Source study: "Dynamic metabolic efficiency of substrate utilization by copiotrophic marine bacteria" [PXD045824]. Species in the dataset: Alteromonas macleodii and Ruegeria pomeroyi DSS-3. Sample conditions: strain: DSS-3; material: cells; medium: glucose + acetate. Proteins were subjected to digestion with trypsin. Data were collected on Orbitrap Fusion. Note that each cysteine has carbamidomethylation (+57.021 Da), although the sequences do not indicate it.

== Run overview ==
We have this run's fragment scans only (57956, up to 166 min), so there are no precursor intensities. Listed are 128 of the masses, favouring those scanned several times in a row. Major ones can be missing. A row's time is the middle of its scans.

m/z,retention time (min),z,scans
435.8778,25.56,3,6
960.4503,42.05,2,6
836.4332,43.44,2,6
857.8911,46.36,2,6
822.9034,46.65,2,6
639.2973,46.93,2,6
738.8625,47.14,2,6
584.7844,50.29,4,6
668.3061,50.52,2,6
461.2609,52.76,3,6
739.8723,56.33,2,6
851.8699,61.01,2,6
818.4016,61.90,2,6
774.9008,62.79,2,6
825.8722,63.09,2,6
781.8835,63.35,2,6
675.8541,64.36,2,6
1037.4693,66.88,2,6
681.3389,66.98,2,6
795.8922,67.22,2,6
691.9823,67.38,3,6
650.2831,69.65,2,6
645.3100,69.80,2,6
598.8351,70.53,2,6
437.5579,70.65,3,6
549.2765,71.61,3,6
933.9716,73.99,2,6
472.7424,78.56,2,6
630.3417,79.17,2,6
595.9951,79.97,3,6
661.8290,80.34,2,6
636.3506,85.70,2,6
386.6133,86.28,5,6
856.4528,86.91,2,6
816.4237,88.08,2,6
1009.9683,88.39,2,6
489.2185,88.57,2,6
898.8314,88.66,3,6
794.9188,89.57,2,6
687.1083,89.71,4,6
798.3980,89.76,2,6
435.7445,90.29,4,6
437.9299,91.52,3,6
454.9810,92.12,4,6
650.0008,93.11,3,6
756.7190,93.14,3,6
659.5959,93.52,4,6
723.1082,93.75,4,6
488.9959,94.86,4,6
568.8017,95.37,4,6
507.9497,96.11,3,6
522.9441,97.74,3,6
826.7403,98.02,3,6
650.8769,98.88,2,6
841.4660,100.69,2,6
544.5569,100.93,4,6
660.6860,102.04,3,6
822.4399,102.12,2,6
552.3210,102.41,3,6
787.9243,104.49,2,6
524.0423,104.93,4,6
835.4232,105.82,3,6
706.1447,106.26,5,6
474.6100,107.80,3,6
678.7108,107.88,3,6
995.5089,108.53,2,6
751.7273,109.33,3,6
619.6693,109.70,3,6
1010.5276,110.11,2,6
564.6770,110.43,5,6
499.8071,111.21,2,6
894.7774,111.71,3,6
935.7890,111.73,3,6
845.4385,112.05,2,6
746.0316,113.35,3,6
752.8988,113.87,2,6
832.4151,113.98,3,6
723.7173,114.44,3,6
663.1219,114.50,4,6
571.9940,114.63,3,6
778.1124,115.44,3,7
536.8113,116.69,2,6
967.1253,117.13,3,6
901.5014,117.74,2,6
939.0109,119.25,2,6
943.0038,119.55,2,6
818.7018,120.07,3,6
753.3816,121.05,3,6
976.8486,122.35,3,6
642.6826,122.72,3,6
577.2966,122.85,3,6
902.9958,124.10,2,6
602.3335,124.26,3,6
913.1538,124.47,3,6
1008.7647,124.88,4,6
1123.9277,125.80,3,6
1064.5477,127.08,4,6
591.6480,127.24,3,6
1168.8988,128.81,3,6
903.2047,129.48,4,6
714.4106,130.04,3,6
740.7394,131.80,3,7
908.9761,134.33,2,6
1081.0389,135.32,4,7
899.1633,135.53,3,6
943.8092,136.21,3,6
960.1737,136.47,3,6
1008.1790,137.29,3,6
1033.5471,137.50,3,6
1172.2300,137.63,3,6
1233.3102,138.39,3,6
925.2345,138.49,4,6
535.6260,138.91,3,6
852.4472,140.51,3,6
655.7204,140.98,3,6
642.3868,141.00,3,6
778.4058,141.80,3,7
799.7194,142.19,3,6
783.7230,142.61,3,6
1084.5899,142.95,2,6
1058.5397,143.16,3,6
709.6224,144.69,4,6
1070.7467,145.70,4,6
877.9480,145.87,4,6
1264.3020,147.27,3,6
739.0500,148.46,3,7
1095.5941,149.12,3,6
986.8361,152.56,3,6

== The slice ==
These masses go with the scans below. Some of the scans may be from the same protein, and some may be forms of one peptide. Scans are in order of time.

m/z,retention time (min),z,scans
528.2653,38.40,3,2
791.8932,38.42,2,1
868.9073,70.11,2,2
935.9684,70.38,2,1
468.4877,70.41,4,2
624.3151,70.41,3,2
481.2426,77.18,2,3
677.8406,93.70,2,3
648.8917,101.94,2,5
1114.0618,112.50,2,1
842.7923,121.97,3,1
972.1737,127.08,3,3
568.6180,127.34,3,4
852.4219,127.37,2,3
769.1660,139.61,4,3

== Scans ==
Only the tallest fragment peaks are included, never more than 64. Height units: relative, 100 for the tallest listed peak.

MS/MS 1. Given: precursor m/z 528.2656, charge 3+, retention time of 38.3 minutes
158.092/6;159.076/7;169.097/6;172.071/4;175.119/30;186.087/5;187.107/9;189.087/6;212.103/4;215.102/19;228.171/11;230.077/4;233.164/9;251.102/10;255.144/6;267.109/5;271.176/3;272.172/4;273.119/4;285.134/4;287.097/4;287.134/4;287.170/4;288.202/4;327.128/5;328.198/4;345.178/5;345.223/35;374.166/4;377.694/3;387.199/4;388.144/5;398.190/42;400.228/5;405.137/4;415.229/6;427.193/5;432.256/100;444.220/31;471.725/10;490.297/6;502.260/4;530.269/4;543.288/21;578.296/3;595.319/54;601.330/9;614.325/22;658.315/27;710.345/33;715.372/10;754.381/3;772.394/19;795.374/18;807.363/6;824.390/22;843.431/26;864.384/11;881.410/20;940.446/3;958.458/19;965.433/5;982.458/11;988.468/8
Interpretation: VKSTGQTGNDYSGIR 99%
Labelled peaks:
* 158.092 = y1-NH3
* 159.076 = TG internal
* 172.071 = GN internal
* 175.119 = y1
* 186.087 = GQ internal
* 189.087 = ST internal
* 228.171 = b2
* 230.077 = ND internal
* 251.102 = YS internal
* 271.176 = y2-NH3
* 273.119 = TGN internal
* 287.097 = GND internal
* 287.134 = TGQ internal
* 288.202 = y2
* 328.198 = y3-NH3
* 345.223 = y3
* 374.166 = STGQ internal
* 388.144 = TGND internal
* 415.229 = y4-NH3
* 432.256 = y4
* 578.296 = y5-NH3
* 595.319 = y5
* 601.330 = b6
* 710.345 = y6
* 807.363 = y7-NH3
* 824.390 = y7
* 864.384 = y8-NH3
* 881.410 = y8
* 965.433 = y9-NH3
* 982.458 = y9
* 988.468 = b10

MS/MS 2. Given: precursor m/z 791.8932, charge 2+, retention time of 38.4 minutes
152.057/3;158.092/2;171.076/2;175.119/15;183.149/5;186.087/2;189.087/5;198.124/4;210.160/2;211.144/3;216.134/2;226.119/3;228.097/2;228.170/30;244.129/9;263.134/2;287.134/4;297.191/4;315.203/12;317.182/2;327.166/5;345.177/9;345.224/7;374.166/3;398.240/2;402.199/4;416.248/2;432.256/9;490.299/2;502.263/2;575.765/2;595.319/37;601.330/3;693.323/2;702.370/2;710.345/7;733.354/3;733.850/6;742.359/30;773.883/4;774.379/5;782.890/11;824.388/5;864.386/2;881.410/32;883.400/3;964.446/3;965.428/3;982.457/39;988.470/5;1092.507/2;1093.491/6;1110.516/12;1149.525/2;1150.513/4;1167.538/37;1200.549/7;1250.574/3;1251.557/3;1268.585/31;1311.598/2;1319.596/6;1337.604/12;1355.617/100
The same neutral mass as scan 1, in a different charge state and at about the same time. Shared peaks include that scan's y1, y3, y4, y5, y6, y7, y8 and y9.
Interpretation: VKSTGQTGNDYSGIR 99%
Labelled peaks:
* 158.092 = y1-NH3
* 171.076 = ST-H2O internal
* 175.119 = y1
* 186.087 = GQ internal
* 189.087 = ST internal
* 198.124 = KS-H2O internal
* 210.160 = b2-H2O
* 211.144 = b2-NH3
* 216.134 = KS internal
* 228.170 = b2
* 287.134 = TGQ internal
* 297.191 = b3-H2O
* 315.203 = b3
* 317.182 = KST internal
* 345.224 = y3
* 374.166 = STGQ internal
* 398.240 = b4-H2O
* 416.248 = b4
* 432.256 = y4
* 575.765 = y11-NH3++
* 595.319 = y5
* 601.330 = b6
* 693.323 = y6-NH3
* 710.345 = y6
* 733.354 = y14-H2O++
* 733.850 = y14-NH3++
* 742.359 = y14++
* 782.890 = p-H2O++
* 824.388 = y7
* 864.386 = y8-NH3
* 881.410 = y8
* 964.446 = y9-H2O
* 965.428 = y9-NH3
* 982.457 = y9
* 988.470 = b10
* 1092.507 = y10-H2O
* 1093.491 = y10-NH3
* 1110.516 = y10
* 1149.525 = y11-H2O
* 1150.513 = y11-NH3
* 1167.538 = y11
* 1250.574 = y12-H2O
* 1251.557 = y12-NH3
* 1268.585 = y12
* 1337.604 = y13-H2O
* 1355.617 = y13

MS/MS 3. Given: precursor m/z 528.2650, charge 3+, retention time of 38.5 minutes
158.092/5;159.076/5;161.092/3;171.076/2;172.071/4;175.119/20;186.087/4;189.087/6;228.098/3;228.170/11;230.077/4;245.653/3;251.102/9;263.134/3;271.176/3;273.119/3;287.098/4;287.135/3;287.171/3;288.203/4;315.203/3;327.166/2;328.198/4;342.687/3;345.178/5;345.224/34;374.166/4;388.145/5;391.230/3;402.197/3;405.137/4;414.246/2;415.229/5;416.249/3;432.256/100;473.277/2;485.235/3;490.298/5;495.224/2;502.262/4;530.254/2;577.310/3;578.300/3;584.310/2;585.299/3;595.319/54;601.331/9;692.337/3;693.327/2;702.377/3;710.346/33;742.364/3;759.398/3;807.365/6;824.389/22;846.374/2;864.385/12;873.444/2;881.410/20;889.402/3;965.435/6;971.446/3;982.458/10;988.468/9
The same neutral mass as scan 2, in a different charge state and at about the same time. Shared peaks include that scan's y3, y4, y5, y6, y7, y8, y9 and y14++.
Interpretation: VKSTGQTGNDYSGIR 99%
Labelled peaks:
* 158.092 = y1-NH3
* 159.076 = TG internal
* 161.092 = ST-CO internal
* 171.076 = ST-H2O internal
* 172.071 = GN internal
* 175.119 = y1
* 186.087 = GQ internal
* 189.087 = ST internal
* 228.170 = b2
* 230.077 = ND internal
* 251.102 = YS internal
* 271.176 = y2-NH3
* 273.119 = TGN internal
* 287.098 = GND internal
* 287.135 = TGQ internal
* 288.203 = y2
* 315.203 = b3
* 328.198 = y3-NH3
* 342.687 = b7-H2O++
* 345.224 = y3
* 374.166 = STGQ internal
* 388.145 = TGND internal
* 414.246 = y4-H2O
* 415.229 = y4-NH3
* 416.249 = b4
* 432.256 = y4
* 473.277 = b5
* 577.310 = y5-H2O
* 584.310 = b6-NH3
* 595.319 = y5
* 601.331 = b6
* 692.337 = y6-H2O
* 702.377 = b7
* 710.346 = y6
* 742.364 = y14++
* 759.398 = b8
* 807.365 = y7-NH3
* 824.389 = y7
* 864.385 = y8-NH3
* 873.444 = b9
* 881.410 = y8
* 965.435 = y9-NH3
* 971.446 = b10-NH3
* 982.458 = y9
* 988.468 = b10

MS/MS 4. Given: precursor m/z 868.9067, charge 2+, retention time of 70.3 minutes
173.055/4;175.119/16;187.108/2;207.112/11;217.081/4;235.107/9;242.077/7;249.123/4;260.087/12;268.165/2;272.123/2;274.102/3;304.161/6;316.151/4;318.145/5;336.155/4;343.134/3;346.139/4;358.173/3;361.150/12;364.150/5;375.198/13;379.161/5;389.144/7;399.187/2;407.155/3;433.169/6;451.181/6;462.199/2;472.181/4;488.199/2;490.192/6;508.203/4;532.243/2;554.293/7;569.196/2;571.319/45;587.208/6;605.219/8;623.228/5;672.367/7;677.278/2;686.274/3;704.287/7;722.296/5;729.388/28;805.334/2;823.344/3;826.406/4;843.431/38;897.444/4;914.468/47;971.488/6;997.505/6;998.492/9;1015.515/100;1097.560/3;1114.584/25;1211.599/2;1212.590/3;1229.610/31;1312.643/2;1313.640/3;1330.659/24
Interpretation: GDSFTDVTANGTPVAER 99%
Labelled peaks:
* 173.055 = b2
* 175.119 = y1
* 207.112 = SF-CO internal
* 217.081 = TD internal
* 235.107 = SF internal
* 242.077 = b3-H2O
* 249.123 = FT internal
* 260.087 = b3
* 268.165 = PVA internal
* 304.161 = y2
* 316.151 = TDV internal
* 318.145 = SFT-H2O internal
* 336.155 = SFT internal
* 346.139 = FTD-H2O internal
* 358.173 = y3-NH3
* 364.150 = FTD internal
* 375.198 = y3
* 379.161 = a4
* 389.144 = b4-H2O
* 407.155 = b4
* 451.181 = DSFT internal
* 490.192 = b5-H2O
* 508.203 = b5
* 554.293 = y5-NH3
* 571.319 = y5
* 605.219 = b6-H2O
* 623.228 = b6
* 672.367 = y6
* 704.287 = b7-H2O
* 722.296 = b7
* 729.388 = y7
* 805.334 = b8-H2O
* 823.344 = b8
* 826.406 = y8-NH3
* 843.431 = y8
* 897.444 = y9-NH3
* 914.468 = y9
* 997.505 = y10-H2O
* 998.492 = y10-NH3
* 1015.515 = y10
* 1097.560 = y11-NH3
* 1114.584 = y11
* 1211.599 = y12-H2O
* 1212.590 = y12-NH3
* 1229.610 = y12
* 1312.643 = y13-H2O
* 1313.640 = y13-NH3
* 1330.659 = y13

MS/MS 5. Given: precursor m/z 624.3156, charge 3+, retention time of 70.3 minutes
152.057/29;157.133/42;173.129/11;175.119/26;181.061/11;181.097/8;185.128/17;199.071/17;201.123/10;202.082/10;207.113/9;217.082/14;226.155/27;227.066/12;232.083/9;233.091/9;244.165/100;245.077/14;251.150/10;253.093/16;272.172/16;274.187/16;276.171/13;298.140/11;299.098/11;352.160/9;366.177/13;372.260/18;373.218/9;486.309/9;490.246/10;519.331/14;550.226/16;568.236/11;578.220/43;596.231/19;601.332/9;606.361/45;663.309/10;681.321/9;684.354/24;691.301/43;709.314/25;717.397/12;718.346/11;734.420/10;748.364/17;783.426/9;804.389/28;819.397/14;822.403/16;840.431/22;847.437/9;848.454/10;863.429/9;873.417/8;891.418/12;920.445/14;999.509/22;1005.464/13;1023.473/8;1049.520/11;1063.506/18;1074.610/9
Interpretation: EDVDHLLSNNQSFKPK 99%
Labelled peaks:
* 173.129 = LS-CO internal
* 201.123 = LS internal
* 202.082 = SN internal
* 217.082 = a2
* 226.155 = y2-H2O
* 227.066 = b2-H2O
* 244.165 = y2
* 245.077 = b2
* 251.150 = HL internal
* 253.093 = DH internal
* 276.171 = FK internal
* 352.160 = VDH internal
* 366.177 = DHL internal
* 372.260 = y3
* 519.331 = y4
* 568.236 = a5
* 578.220 = b5-H2O
* 596.231 = b5
* 606.361 = y5
* 681.321 = a6
* 691.301 = b6-H2O
* 709.314 = b6
* 717.397 = y6-NH3
* 734.420 = y6
* 804.389 = b7-H2O
* 822.403 = b7
* 848.454 = y7
* 891.418 = b8-H2O
* 1005.464 = b9-H2O
* 1023.473 = b9

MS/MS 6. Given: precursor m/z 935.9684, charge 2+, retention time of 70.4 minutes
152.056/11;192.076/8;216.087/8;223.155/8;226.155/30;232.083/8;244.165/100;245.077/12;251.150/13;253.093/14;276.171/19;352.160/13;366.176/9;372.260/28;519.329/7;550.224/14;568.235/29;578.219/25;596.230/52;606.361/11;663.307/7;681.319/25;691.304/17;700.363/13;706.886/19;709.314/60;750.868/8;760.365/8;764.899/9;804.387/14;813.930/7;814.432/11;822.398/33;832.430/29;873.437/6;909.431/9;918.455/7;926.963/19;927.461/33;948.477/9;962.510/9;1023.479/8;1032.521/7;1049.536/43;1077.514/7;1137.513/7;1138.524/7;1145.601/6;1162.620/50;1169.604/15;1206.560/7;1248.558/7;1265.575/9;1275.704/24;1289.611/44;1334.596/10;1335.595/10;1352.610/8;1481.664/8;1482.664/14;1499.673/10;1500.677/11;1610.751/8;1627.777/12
The same neutral mass as scan 5, at another charge and at about the same time. The peaks in common include scan 5's b5, b6, b7, b9, y2, y3, y4 and y5.
Interpretation: EDVDHLLSNNQSFKPK 99%
Labelled peaks:
* 223.155 = HL-CO internal
* 226.155 = y2-H2O
* 244.165 = y2
* 245.077 = b2
* 251.150 = HL internal
* 253.093 = DH internal
* 276.171 = FK internal
* 352.160 = VDH internal
* 366.176 = DHL internal
* 372.260 = y3
* 519.329 = y4
* 568.235 = a5
* 578.219 = b5-H2O
* 596.230 = b5
* 606.361 = y5
* 681.319 = a6
* 691.304 = b6-H2O
* 706.886 = y12++
* 709.314 = b6
* 804.387 = b7-H2O
* 813.930 = y14++
* 814.432 = y14++ isotope
* 822.398 = b7
* 909.431 = b8
* 926.963 = p-H2O++
* 927.461 = p-NH3++
* 962.510 = y8
* 1023.479 = b9
* 1049.536 = y9
* 1137.513 = b10
* 1138.524 = b10 isotope
* 1145.601 = y10-NH3
* 1162.620 = y10
* 1248.558 = b11-NH3
* 1265.575 = b11
* 1275.704 = y11
* 1334.596 = b12-H2O
* 1335.595 = b12-H2O isotope
* 1352.610 = b12
* 1481.664 = b13-H2O
* 1482.664 = b13-H2O isotope
* 1499.673 = b13
* 1500.677 = b13 isotope
* 1610.751 = b14-NH3
* 1627.777 = b14

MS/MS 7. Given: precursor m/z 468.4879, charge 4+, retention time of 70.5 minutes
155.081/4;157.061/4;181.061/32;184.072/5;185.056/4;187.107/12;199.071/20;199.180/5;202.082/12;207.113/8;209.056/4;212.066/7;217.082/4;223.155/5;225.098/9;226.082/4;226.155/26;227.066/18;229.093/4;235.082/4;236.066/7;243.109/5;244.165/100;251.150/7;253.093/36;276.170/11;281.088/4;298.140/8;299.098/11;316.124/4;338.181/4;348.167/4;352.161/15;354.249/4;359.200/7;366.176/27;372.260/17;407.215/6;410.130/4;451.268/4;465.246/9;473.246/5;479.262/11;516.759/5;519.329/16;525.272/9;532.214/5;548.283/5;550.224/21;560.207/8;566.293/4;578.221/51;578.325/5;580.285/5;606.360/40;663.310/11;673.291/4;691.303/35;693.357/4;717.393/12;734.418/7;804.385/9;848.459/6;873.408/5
Same neutral mass as scan 6, in a different charge state and at about the same time. Shared peaks include scan 6's y2, y3, y4 and y5.
Interpretation: EDVDHLLSNNQSFKPK 90%
Labelled peaks:
* 184.072 = SN-H2O internal
* 202.082 = SN internal
* 217.082 = a2
* 223.155 = HL-CO internal
* 225.098 = DH-CO internal
* 226.155 = y2-H2O
* 227.066 = b2-H2O
* 229.093 = NN internal
* 243.109 = NQ internal
* 244.165 = y2
* 251.150 = HL internal
* 253.093 = DH internal
* 276.170 = FK internal
* 316.124 = SNN internal
* 352.161 = VDH internal
* 354.249 = y3-H2O
* 359.200 = y6-NH3++
* 366.176 = DHL internal
* 372.260 = y3
* 451.268 = HLLS internal
* 465.246 = VDHL internal
* 473.246 = y8-NH3++
* 479.262 = DHLL internal
* 516.759 = y9-NH3++
* 519.329 = y4
* 525.272 = y9++
* 578.221 = b5-H2O
* 606.360 = y5
* 691.303 = b6-H2O
* 717.393 = y6-NH3
* 734.418 = y6
* 804.385 = b7-H2O
* 848.459 = y7

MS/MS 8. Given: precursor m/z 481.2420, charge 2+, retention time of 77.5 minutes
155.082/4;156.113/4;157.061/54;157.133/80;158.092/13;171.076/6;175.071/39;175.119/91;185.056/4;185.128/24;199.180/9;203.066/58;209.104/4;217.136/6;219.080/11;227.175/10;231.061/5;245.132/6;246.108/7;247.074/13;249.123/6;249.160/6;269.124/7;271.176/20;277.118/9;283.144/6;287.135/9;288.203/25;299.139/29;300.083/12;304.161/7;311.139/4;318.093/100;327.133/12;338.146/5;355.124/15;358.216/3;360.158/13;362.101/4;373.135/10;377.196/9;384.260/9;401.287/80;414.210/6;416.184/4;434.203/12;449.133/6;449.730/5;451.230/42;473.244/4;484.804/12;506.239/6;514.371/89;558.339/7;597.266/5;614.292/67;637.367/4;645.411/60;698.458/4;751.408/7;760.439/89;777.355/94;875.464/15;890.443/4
Interpretation: ALYYFER 99%
Labelled peaks:
* 157.133 = a2
* 158.092 = y1-NH3
* 175.119 = y1
* 185.128 = b2
* 287.135 = y2-NH3
* 299.139 = y4-NH3++
* 304.161 = y2
* 434.203 = y3-NH3
* 451.230 = y3
* 597.266 = y4-NH3
* 614.292 = y4
* 777.355 = y5
* 890.443 = y6
Apparently also in the isolation window: SDDMIILR, charge 2, m/z 481.75; its peaks: b2 203.066, y2 288.203, b3 318.093, y3 401.287, b4 449.133, y4 514.371, y5 645.411, y6 760.439, y7 875.464

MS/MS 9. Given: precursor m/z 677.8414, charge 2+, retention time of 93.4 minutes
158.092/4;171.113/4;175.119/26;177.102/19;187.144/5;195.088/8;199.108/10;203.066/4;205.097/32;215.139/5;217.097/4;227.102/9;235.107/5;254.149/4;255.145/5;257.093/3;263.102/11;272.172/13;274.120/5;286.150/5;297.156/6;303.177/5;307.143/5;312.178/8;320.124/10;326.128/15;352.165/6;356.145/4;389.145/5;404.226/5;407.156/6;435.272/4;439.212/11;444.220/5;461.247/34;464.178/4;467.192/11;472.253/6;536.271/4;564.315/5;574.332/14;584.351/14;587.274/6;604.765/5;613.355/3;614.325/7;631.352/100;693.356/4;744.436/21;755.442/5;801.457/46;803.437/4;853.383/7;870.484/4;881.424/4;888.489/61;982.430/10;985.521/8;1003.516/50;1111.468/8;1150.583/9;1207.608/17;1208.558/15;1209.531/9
Interpretation: FGFDSGIGLGTQR 99%
Labelled peaks:
* 158.092 = y1-NH3
* 171.113 = GI internal
* 175.119 = y1
* 177.102 = a2
* 203.066 = DS internal
* 205.097 = b2
* 235.107 = FD-CO internal
* 263.102 = FD internal
* 286.150 = y2-NH3
* 303.177 = y2
* 320.124 = GFD internal
* 352.165 = b3
* 404.226 = y3
* 407.156 = GFDS internal
* 444.220 = y4-NH3
* 461.247 = y4
* 467.192 = b4
* 574.332 = y5
* 614.325 = y6-NH3
* 631.352 = y6
* 744.436 = y7
* 801.457 = y8
* 870.484 = y9-H2O
* 888.489 = y9
* 1003.516 = y10
* 1150.583 = y11
* 1207.608 = y12

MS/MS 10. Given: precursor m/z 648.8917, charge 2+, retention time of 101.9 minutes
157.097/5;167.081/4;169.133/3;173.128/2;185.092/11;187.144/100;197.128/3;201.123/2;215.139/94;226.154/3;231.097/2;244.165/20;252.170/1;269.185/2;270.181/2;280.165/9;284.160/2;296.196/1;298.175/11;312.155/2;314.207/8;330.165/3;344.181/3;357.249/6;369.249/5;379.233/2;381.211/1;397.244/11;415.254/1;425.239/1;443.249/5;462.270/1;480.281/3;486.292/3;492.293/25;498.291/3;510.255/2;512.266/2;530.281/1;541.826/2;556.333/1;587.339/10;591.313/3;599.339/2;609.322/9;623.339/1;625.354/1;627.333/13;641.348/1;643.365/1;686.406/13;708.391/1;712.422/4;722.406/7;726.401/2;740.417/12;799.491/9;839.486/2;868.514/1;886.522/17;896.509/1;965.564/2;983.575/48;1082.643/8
Interpretation: TIVPSIVTELPK 99%
Labelled peaks:
* 157.097 = PS-CO internal
* 167.081 = PS-H2O internal
* 173.128 = SI-CO internal
* 185.092 = PS internal
* 187.144 = a2
* 197.128 = b2-H2O
* 201.123 = SI internal
* 215.139 = b2
* 226.154 = y2-H2O
* 231.097 = TE internal
* 244.165 = y2
* 280.165 = PSI-H2O internal
* 284.160 = VPS internal
* 296.196 = b3-H2O
* 298.175 = PSI internal
* 312.155 = VTE-H2O internal
* 314.207 = b3
* 330.165 = VTE internal
* 344.181 = TEL internal
* 357.249 = y3
* 397.244 = IVPS internal
* 443.249 = IVTE internal
* 480.281 = b5-H2O
* 486.292 = y4
* 492.293 = y9++
* 498.291 = b5
* 541.826 = y10++
* 587.339 = y5
* 627.333 = PSIVTE internal
* 686.406 = y6
* 799.491 = y7
* 868.514 = y8-H2O
* 886.522 = y8
* 965.564 = y9-H2O
* 983.575 = y9
* 1082.643 = y10

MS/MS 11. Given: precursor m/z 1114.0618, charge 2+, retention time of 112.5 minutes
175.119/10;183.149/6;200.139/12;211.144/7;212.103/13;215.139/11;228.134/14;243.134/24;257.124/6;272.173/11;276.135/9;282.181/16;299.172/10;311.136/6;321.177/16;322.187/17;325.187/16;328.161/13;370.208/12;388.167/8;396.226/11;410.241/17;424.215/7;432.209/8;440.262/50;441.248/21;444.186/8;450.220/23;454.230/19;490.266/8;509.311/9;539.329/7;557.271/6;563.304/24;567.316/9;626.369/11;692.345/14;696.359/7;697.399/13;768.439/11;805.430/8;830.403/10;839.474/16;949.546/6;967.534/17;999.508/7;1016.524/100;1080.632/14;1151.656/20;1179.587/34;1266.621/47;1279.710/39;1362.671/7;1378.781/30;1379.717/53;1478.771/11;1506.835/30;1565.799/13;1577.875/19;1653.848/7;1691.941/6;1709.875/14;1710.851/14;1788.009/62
Interpretation: LEAGFGSSVLSYPNLEIESSK 99%
Labelled peaks:
* 215.139 = a2
* 243.134 = b2
* 276.135 = AGF internal
* 321.177 = y3
* 325.187 = PNL internal
* 432.209 = y4-H2O
* 450.220 = y4
* 454.230 = PNLE internal
* 557.271 = b6-H2O
* 563.304 = y5
* 567.316 = PNLEI internal
* 692.345 = y6
* 696.359 = PNLEIE internal
* 805.430 = y7
* 830.403 = b9-H2O
* 999.508 = y9-NH3
* 1016.524 = y9
* 1179.587 = y10
* 1266.621 = y11
* 1362.671 = y12-NH3
* 1379.717 = y12
* 1478.771 = y13
* 1565.799 = y14
* 1709.875 = y16
Apparently also in the isolation window: AALNAPLAQVQALQAAASVPAPR, charge 2, m/z 1114.62; its peaks: y1 175.119, y2 272.173, b4 370.208, y4 440.262, b5 441.248, y5 539.329, y7 697.399, y8 768.439, y9 839.474, b10 949.546, y10 967.534, y12 1151.656, y13 1279.710, y14 1378.781, y15 1506.835, y16 1577.875, y18 1788.009

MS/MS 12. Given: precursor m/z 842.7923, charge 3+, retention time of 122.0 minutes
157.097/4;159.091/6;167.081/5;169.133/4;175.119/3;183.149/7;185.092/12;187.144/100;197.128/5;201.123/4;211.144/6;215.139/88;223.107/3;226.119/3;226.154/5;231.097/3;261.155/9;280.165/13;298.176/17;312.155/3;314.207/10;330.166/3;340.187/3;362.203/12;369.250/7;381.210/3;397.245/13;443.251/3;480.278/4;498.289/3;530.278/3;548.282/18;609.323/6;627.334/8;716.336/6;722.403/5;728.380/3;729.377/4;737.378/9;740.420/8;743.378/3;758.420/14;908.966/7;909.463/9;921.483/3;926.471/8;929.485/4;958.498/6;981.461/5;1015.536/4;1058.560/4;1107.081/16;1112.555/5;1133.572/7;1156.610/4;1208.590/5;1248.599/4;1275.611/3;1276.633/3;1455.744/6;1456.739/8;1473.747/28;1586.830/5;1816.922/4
Relative to scan 10, the neutral mass is about 1229.59 Da heavier. The peaks in common include that scan's b2, b3 and b5. Shifted by that mass, divided by the ion's charge: that scan's y2 to 1473.747 (y13 here), y3 to 1586.830 (y14 here), y5 to 1816.922 (y16 here), y9++ to 1107.081 (y20++ here), y10++ to 1156.610 (y21++ here).
Interpretation: TIVPSIVTELPKDGFGNPIWTNK 99%
Labelled peaks:
* 157.097 = PS-CO internal
* 159.091 = W immonium
* 167.081 = PS-H2O internal
* 183.149 = LP-CO internal
* 185.092 = PS internal
* 187.144 = a2
* 197.128 = b2-H2O
* 211.144 = LP internal
* 215.139 = b2
* 226.154 = PK internal
* 231.097 = TE internal
* 261.155 = y2
* 280.165 = PSI-H2O internal
* 298.176 = PSI internal
* 312.155 = VTE-H2O internal
* 314.207 = b3
* 330.166 = VTE internal
* 340.187 = ELP internal
* 362.203 = y3
* 397.245 = IVPS internal
* 443.251 = IVTE internal
* 480.278 = b5-H2O
* 498.289 = b5
* 548.282 = y4
* 627.334 = PSIVTE internal
* 737.378 = y13++
* 758.420 = y6
* 908.966 = y16++
* 909.463 = y16++ isotope
* 929.485 = y8
* 958.498 = y17++
* 1058.560 = y19++
* 1107.081 = y20++
* 1133.572 = y10
* 1156.610 = y21++
* 1248.599 = y11
* 1455.744 = y13-H2O
* 1456.739 = y13-H2O isotope
* 1473.747 = y13
* 1586.830 = y14
* 1816.922 = y16
Apparently also in the isolation window: LSALTDGAIPLIGVGGISNAEQAYAK, charge 3, m/z 843.79; its peaks: b2 201.123, y3 381.210, b8 729.377, y9 981.461, y12 1208.590

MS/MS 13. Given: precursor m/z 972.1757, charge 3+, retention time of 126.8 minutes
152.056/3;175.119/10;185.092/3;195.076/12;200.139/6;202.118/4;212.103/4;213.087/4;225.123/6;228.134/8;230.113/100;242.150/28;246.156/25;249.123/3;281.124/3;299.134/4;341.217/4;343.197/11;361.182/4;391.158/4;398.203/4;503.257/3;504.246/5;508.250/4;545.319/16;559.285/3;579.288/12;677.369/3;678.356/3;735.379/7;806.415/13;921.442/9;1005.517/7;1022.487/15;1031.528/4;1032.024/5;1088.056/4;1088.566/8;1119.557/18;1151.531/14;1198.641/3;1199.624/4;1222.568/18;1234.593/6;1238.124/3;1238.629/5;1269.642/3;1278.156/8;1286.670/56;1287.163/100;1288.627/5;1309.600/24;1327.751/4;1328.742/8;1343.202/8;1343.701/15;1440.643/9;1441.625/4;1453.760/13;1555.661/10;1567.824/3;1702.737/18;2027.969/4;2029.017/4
Interpretation: TQIPSNVLTTRENLLDNPTFDLWAR 99%
Labelled peaks:
* 175.119 = y1
* 202.118 = a2
* 212.103 = b2-H2O
* 213.087 = b2-NH3
* 230.113 = b2
* 246.156 = y2
* 281.124 = PSN-H2O internal
* 299.134 = PSN internal
* 341.217 = NLL internal
* 343.197 = b3
* 398.203 = PSNV internal
* 503.257 = y8++
* 545.319 = y4
* 1005.517 = y8
* 1031.528 = y17++
* 1032.024 = y17++ isotope
* 1088.056 = y18++
* 1088.566 = y18++ isotope
* 1119.557 = y9
* 1234.593 = y10
* 1238.124 = y21++
* 1238.629 = y21++ isotope
* 1278.156 = y22-NH3++
* 1286.670 = y22++
* 1287.163 = y22++ isotope
* 1343.202 = y23++
* 1343.701 = y23++ isotope
* 1567.824 = b14
Apparently also in the isolation window: LQFDMSAETDAGVAFDAR, charge 2, m/z 972.44; its peaks: b2 242.150, y3 361.182, b4 504.246, y4 508.250, y5 579.288, y6 678.356, y7 735.379, y8 806.415, y9 921.442, y10 1022.487, y11 1151.531, y12 1222.568, y13 1309.600, y14 1440.643, y15 1555.661, y16 1702.737

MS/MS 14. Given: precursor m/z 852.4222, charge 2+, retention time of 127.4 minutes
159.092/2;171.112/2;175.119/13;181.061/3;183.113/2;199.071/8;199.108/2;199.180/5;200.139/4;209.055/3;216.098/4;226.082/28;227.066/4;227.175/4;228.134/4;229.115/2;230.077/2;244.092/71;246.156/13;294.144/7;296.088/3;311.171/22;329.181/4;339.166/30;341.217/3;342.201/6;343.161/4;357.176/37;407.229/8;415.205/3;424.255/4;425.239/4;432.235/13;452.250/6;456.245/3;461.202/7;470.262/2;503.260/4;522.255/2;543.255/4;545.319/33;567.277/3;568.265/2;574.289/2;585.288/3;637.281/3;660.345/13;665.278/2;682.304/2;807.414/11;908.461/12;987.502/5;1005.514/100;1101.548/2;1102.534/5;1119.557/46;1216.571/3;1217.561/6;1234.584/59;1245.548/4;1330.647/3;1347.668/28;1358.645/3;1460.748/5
Against scan 13, this peptide measures about 1210.68 Da lighter. The peaks in common include scan 13's y1, y2, y4, y8, y8++, y9 and y10.
Interpretation: ENLLDNPTFDLWAR 99%
Labelled peaks:
* 159.092 = W immonium
* 171.112 = PT-CO internal
* 175.119 = y1
* 199.108 = PT internal
* 199.180 = LL-CO internal
* 200.139 = NL-CO internal
* 216.098 = a2
* 226.082 = b2-H2O
* 227.066 = b2-NH3
* 227.175 = LL internal
* 228.134 = NL internal
* 230.077 = DN internal
* 244.092 = b2
* 246.156 = y2
* 329.181 = a3
* 339.166 = b3-H2O
* 341.217 = NLL internal
* 342.201 = LLD internal
* 343.161 = LDN internal
* 357.176 = b3
* 415.205 = y3-NH3
* 432.235 = y3
* 452.250 = b4-H2O
* 456.245 = NLLD internal
* 461.202 = PTFD internal
* 470.262 = b4
* 503.260 = y8++
* 545.319 = y4
* 567.277 = b5-H2O
* 568.265 = b5-NH3
* 574.289 = PTFDL internal
* 585.288 = b5
* 660.345 = y5
* 682.304 = b6-NH3
* 807.414 = y6
* 908.461 = y7
* 987.502 = y8-H2O
* 1005.514 = y8
* 1101.548 = y9-H2O
* 1102.534 = y9-NH3
* 1119.557 = y9
* 1216.571 = y10-H2O
* 1217.561 = y10-NH3
* 1234.584 = y10
* 1330.647 = y11-NH3
* 1347.668 = y11
* 1460.748 = y12

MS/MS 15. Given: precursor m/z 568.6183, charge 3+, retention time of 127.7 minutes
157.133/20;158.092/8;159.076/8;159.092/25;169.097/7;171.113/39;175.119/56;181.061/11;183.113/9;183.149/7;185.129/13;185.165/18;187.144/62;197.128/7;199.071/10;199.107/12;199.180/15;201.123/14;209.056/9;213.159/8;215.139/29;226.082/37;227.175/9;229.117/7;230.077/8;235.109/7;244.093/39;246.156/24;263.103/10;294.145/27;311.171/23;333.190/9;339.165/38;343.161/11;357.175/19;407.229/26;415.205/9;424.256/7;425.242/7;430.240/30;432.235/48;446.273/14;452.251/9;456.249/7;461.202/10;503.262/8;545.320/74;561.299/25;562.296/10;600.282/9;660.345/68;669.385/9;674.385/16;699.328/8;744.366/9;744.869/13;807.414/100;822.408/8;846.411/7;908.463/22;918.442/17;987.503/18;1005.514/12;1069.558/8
Same neutral mass as scan 14, in a different charge state and at about the same time. Recurring here: that scan's y2, y3, y4, y5, y6, y7, y8 and y8++.
Interpretation: ENLLDNPTFDLWAR 99%
Labelled peaks:
* 158.092 = y1-NH3
* 159.092 = W immonium
* 171.113 = PT-CO internal
* 175.119 = y1
* 199.107 = PT internal
* 199.180 = LL-CO internal
* 201.123 = LD-CO internal
* 226.082 = b2-H2O
* 227.175 = LL internal
* 229.117 = LD internal
* 230.077 = DN internal
* 235.109 = FD-CO internal
* 244.093 = b2
* 246.156 = y2
* 263.103 = FD internal
* 339.165 = b3-H2O
* 343.161 = LDN internal
* 357.175 = b3
* 415.205 = y3-NH3
* 432.235 = y3
* 452.251 = b4-H2O
* 456.249 = NLLD internal
* 461.202 = PTFD internal
* 503.262 = y8++
* 545.320 = y4
* 660.345 = y5
* 699.328 = b6
* 807.414 = y6
* 908.463 = y7
* 987.503 = y8-H2O
* 1005.514 = y8

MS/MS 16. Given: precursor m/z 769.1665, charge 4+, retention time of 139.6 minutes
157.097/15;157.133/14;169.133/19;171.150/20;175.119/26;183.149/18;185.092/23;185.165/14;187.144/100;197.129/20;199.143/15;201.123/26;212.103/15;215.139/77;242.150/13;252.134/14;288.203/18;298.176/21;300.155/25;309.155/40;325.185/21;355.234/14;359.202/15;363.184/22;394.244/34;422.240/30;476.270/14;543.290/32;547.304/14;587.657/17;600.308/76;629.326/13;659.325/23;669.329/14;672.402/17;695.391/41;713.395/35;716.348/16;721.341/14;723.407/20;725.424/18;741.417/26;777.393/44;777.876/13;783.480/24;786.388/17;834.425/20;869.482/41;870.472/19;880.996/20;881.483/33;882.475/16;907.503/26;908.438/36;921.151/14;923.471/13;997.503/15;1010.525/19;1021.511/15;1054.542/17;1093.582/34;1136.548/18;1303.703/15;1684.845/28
Interpretation: TIVPSIVTELPKDGFGN(deam)PIWTNKFEIR selected as M+1 75%
Labelled peaks:
* 175.119 = y1
* 187.144 = a2
* 197.129 = b2-H2O
* 215.139 = b2
* 288.203 = y2
* 298.176 = PSI internal
* 547.304 = y8++
* 907.503 = y7
* 1010.525 = y17++
* 1093.582 = y8
* 1303.703 = y10

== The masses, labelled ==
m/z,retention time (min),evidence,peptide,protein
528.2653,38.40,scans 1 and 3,VKSTGQTGNDYSGIR,BNR/Asp-box repeat domain protein (Q5LRB9)
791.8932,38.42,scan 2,VKSTGQTGNDYSGIR,BNR/Asp-box repeat domain protein (Q5LRB9)
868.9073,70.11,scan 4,GDSFTDVTANGTPVAER,BNR/Asp-box repeat domain protein (Q5LRB9)
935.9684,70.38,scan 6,EDVDHLLSNNQSFKPK,BNR/Asp-box repeat domain protein (Q5LRB9)
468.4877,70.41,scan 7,EDVDHLLSNNQSFKPK,BNR/Asp-box repeat domain protein (Q5LRB9)
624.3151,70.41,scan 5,EDVDHLLSNNQSFKPK,BNR/Asp-box repeat domain protein (Q5LRB9)
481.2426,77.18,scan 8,ALYYFER,BNR/Asp-box repeat domain protein (Q5LRB9)
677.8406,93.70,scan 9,FGFDSGIGLGTQR,BNR/Asp-box repeat domain protein (Q5LRB9)
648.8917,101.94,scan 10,TIVPSIVTELPK,BNR/Asp-box repeat domain protein (Q5LRB9)
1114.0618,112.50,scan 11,LEAGFGSSVLSYPNLEIESSK,BNR/Asp-box repeat domain protein (Q5LRB9)
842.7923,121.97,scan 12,TIVPSIVTELPKDGFGNPIWTNK,BNR/Asp-box repeat domain protein (Q5LRB9)
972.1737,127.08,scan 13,TQIPSNVLTTRENLLDNPTFDLWAR,BNR/Asp-box repeat domain protein (Q5LRB9)
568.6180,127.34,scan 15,ENLLDNPTFDLWAR,BNR/Asp-box repeat domain protein (Q5LRB9)
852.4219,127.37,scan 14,ENLLDNPTFDLWAR,BNR/Asp-box repeat domain protein (Q5LRB9)
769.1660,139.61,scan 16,TIVPSIVTELPKDGFGN(deam)PIWTNKFEIR selected as M+1 (uncertain),"BNR/Asp-box repeat domain protein (Q5LRB9), if the peptide is right"

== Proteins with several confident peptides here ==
- Scans 1, 2, 3, 4, 5, 6, 7, 8, 9, 10, 11, 12, 13, 14 and 15: 10 peptides of BNR/Asp-box repeat domain protein (SPO2210, Q5LRB9). These scans cover residues 381-422, 437-452, 457-471, 578-618 and 634-656 of its 716 residues. Scan 16 may belong here too.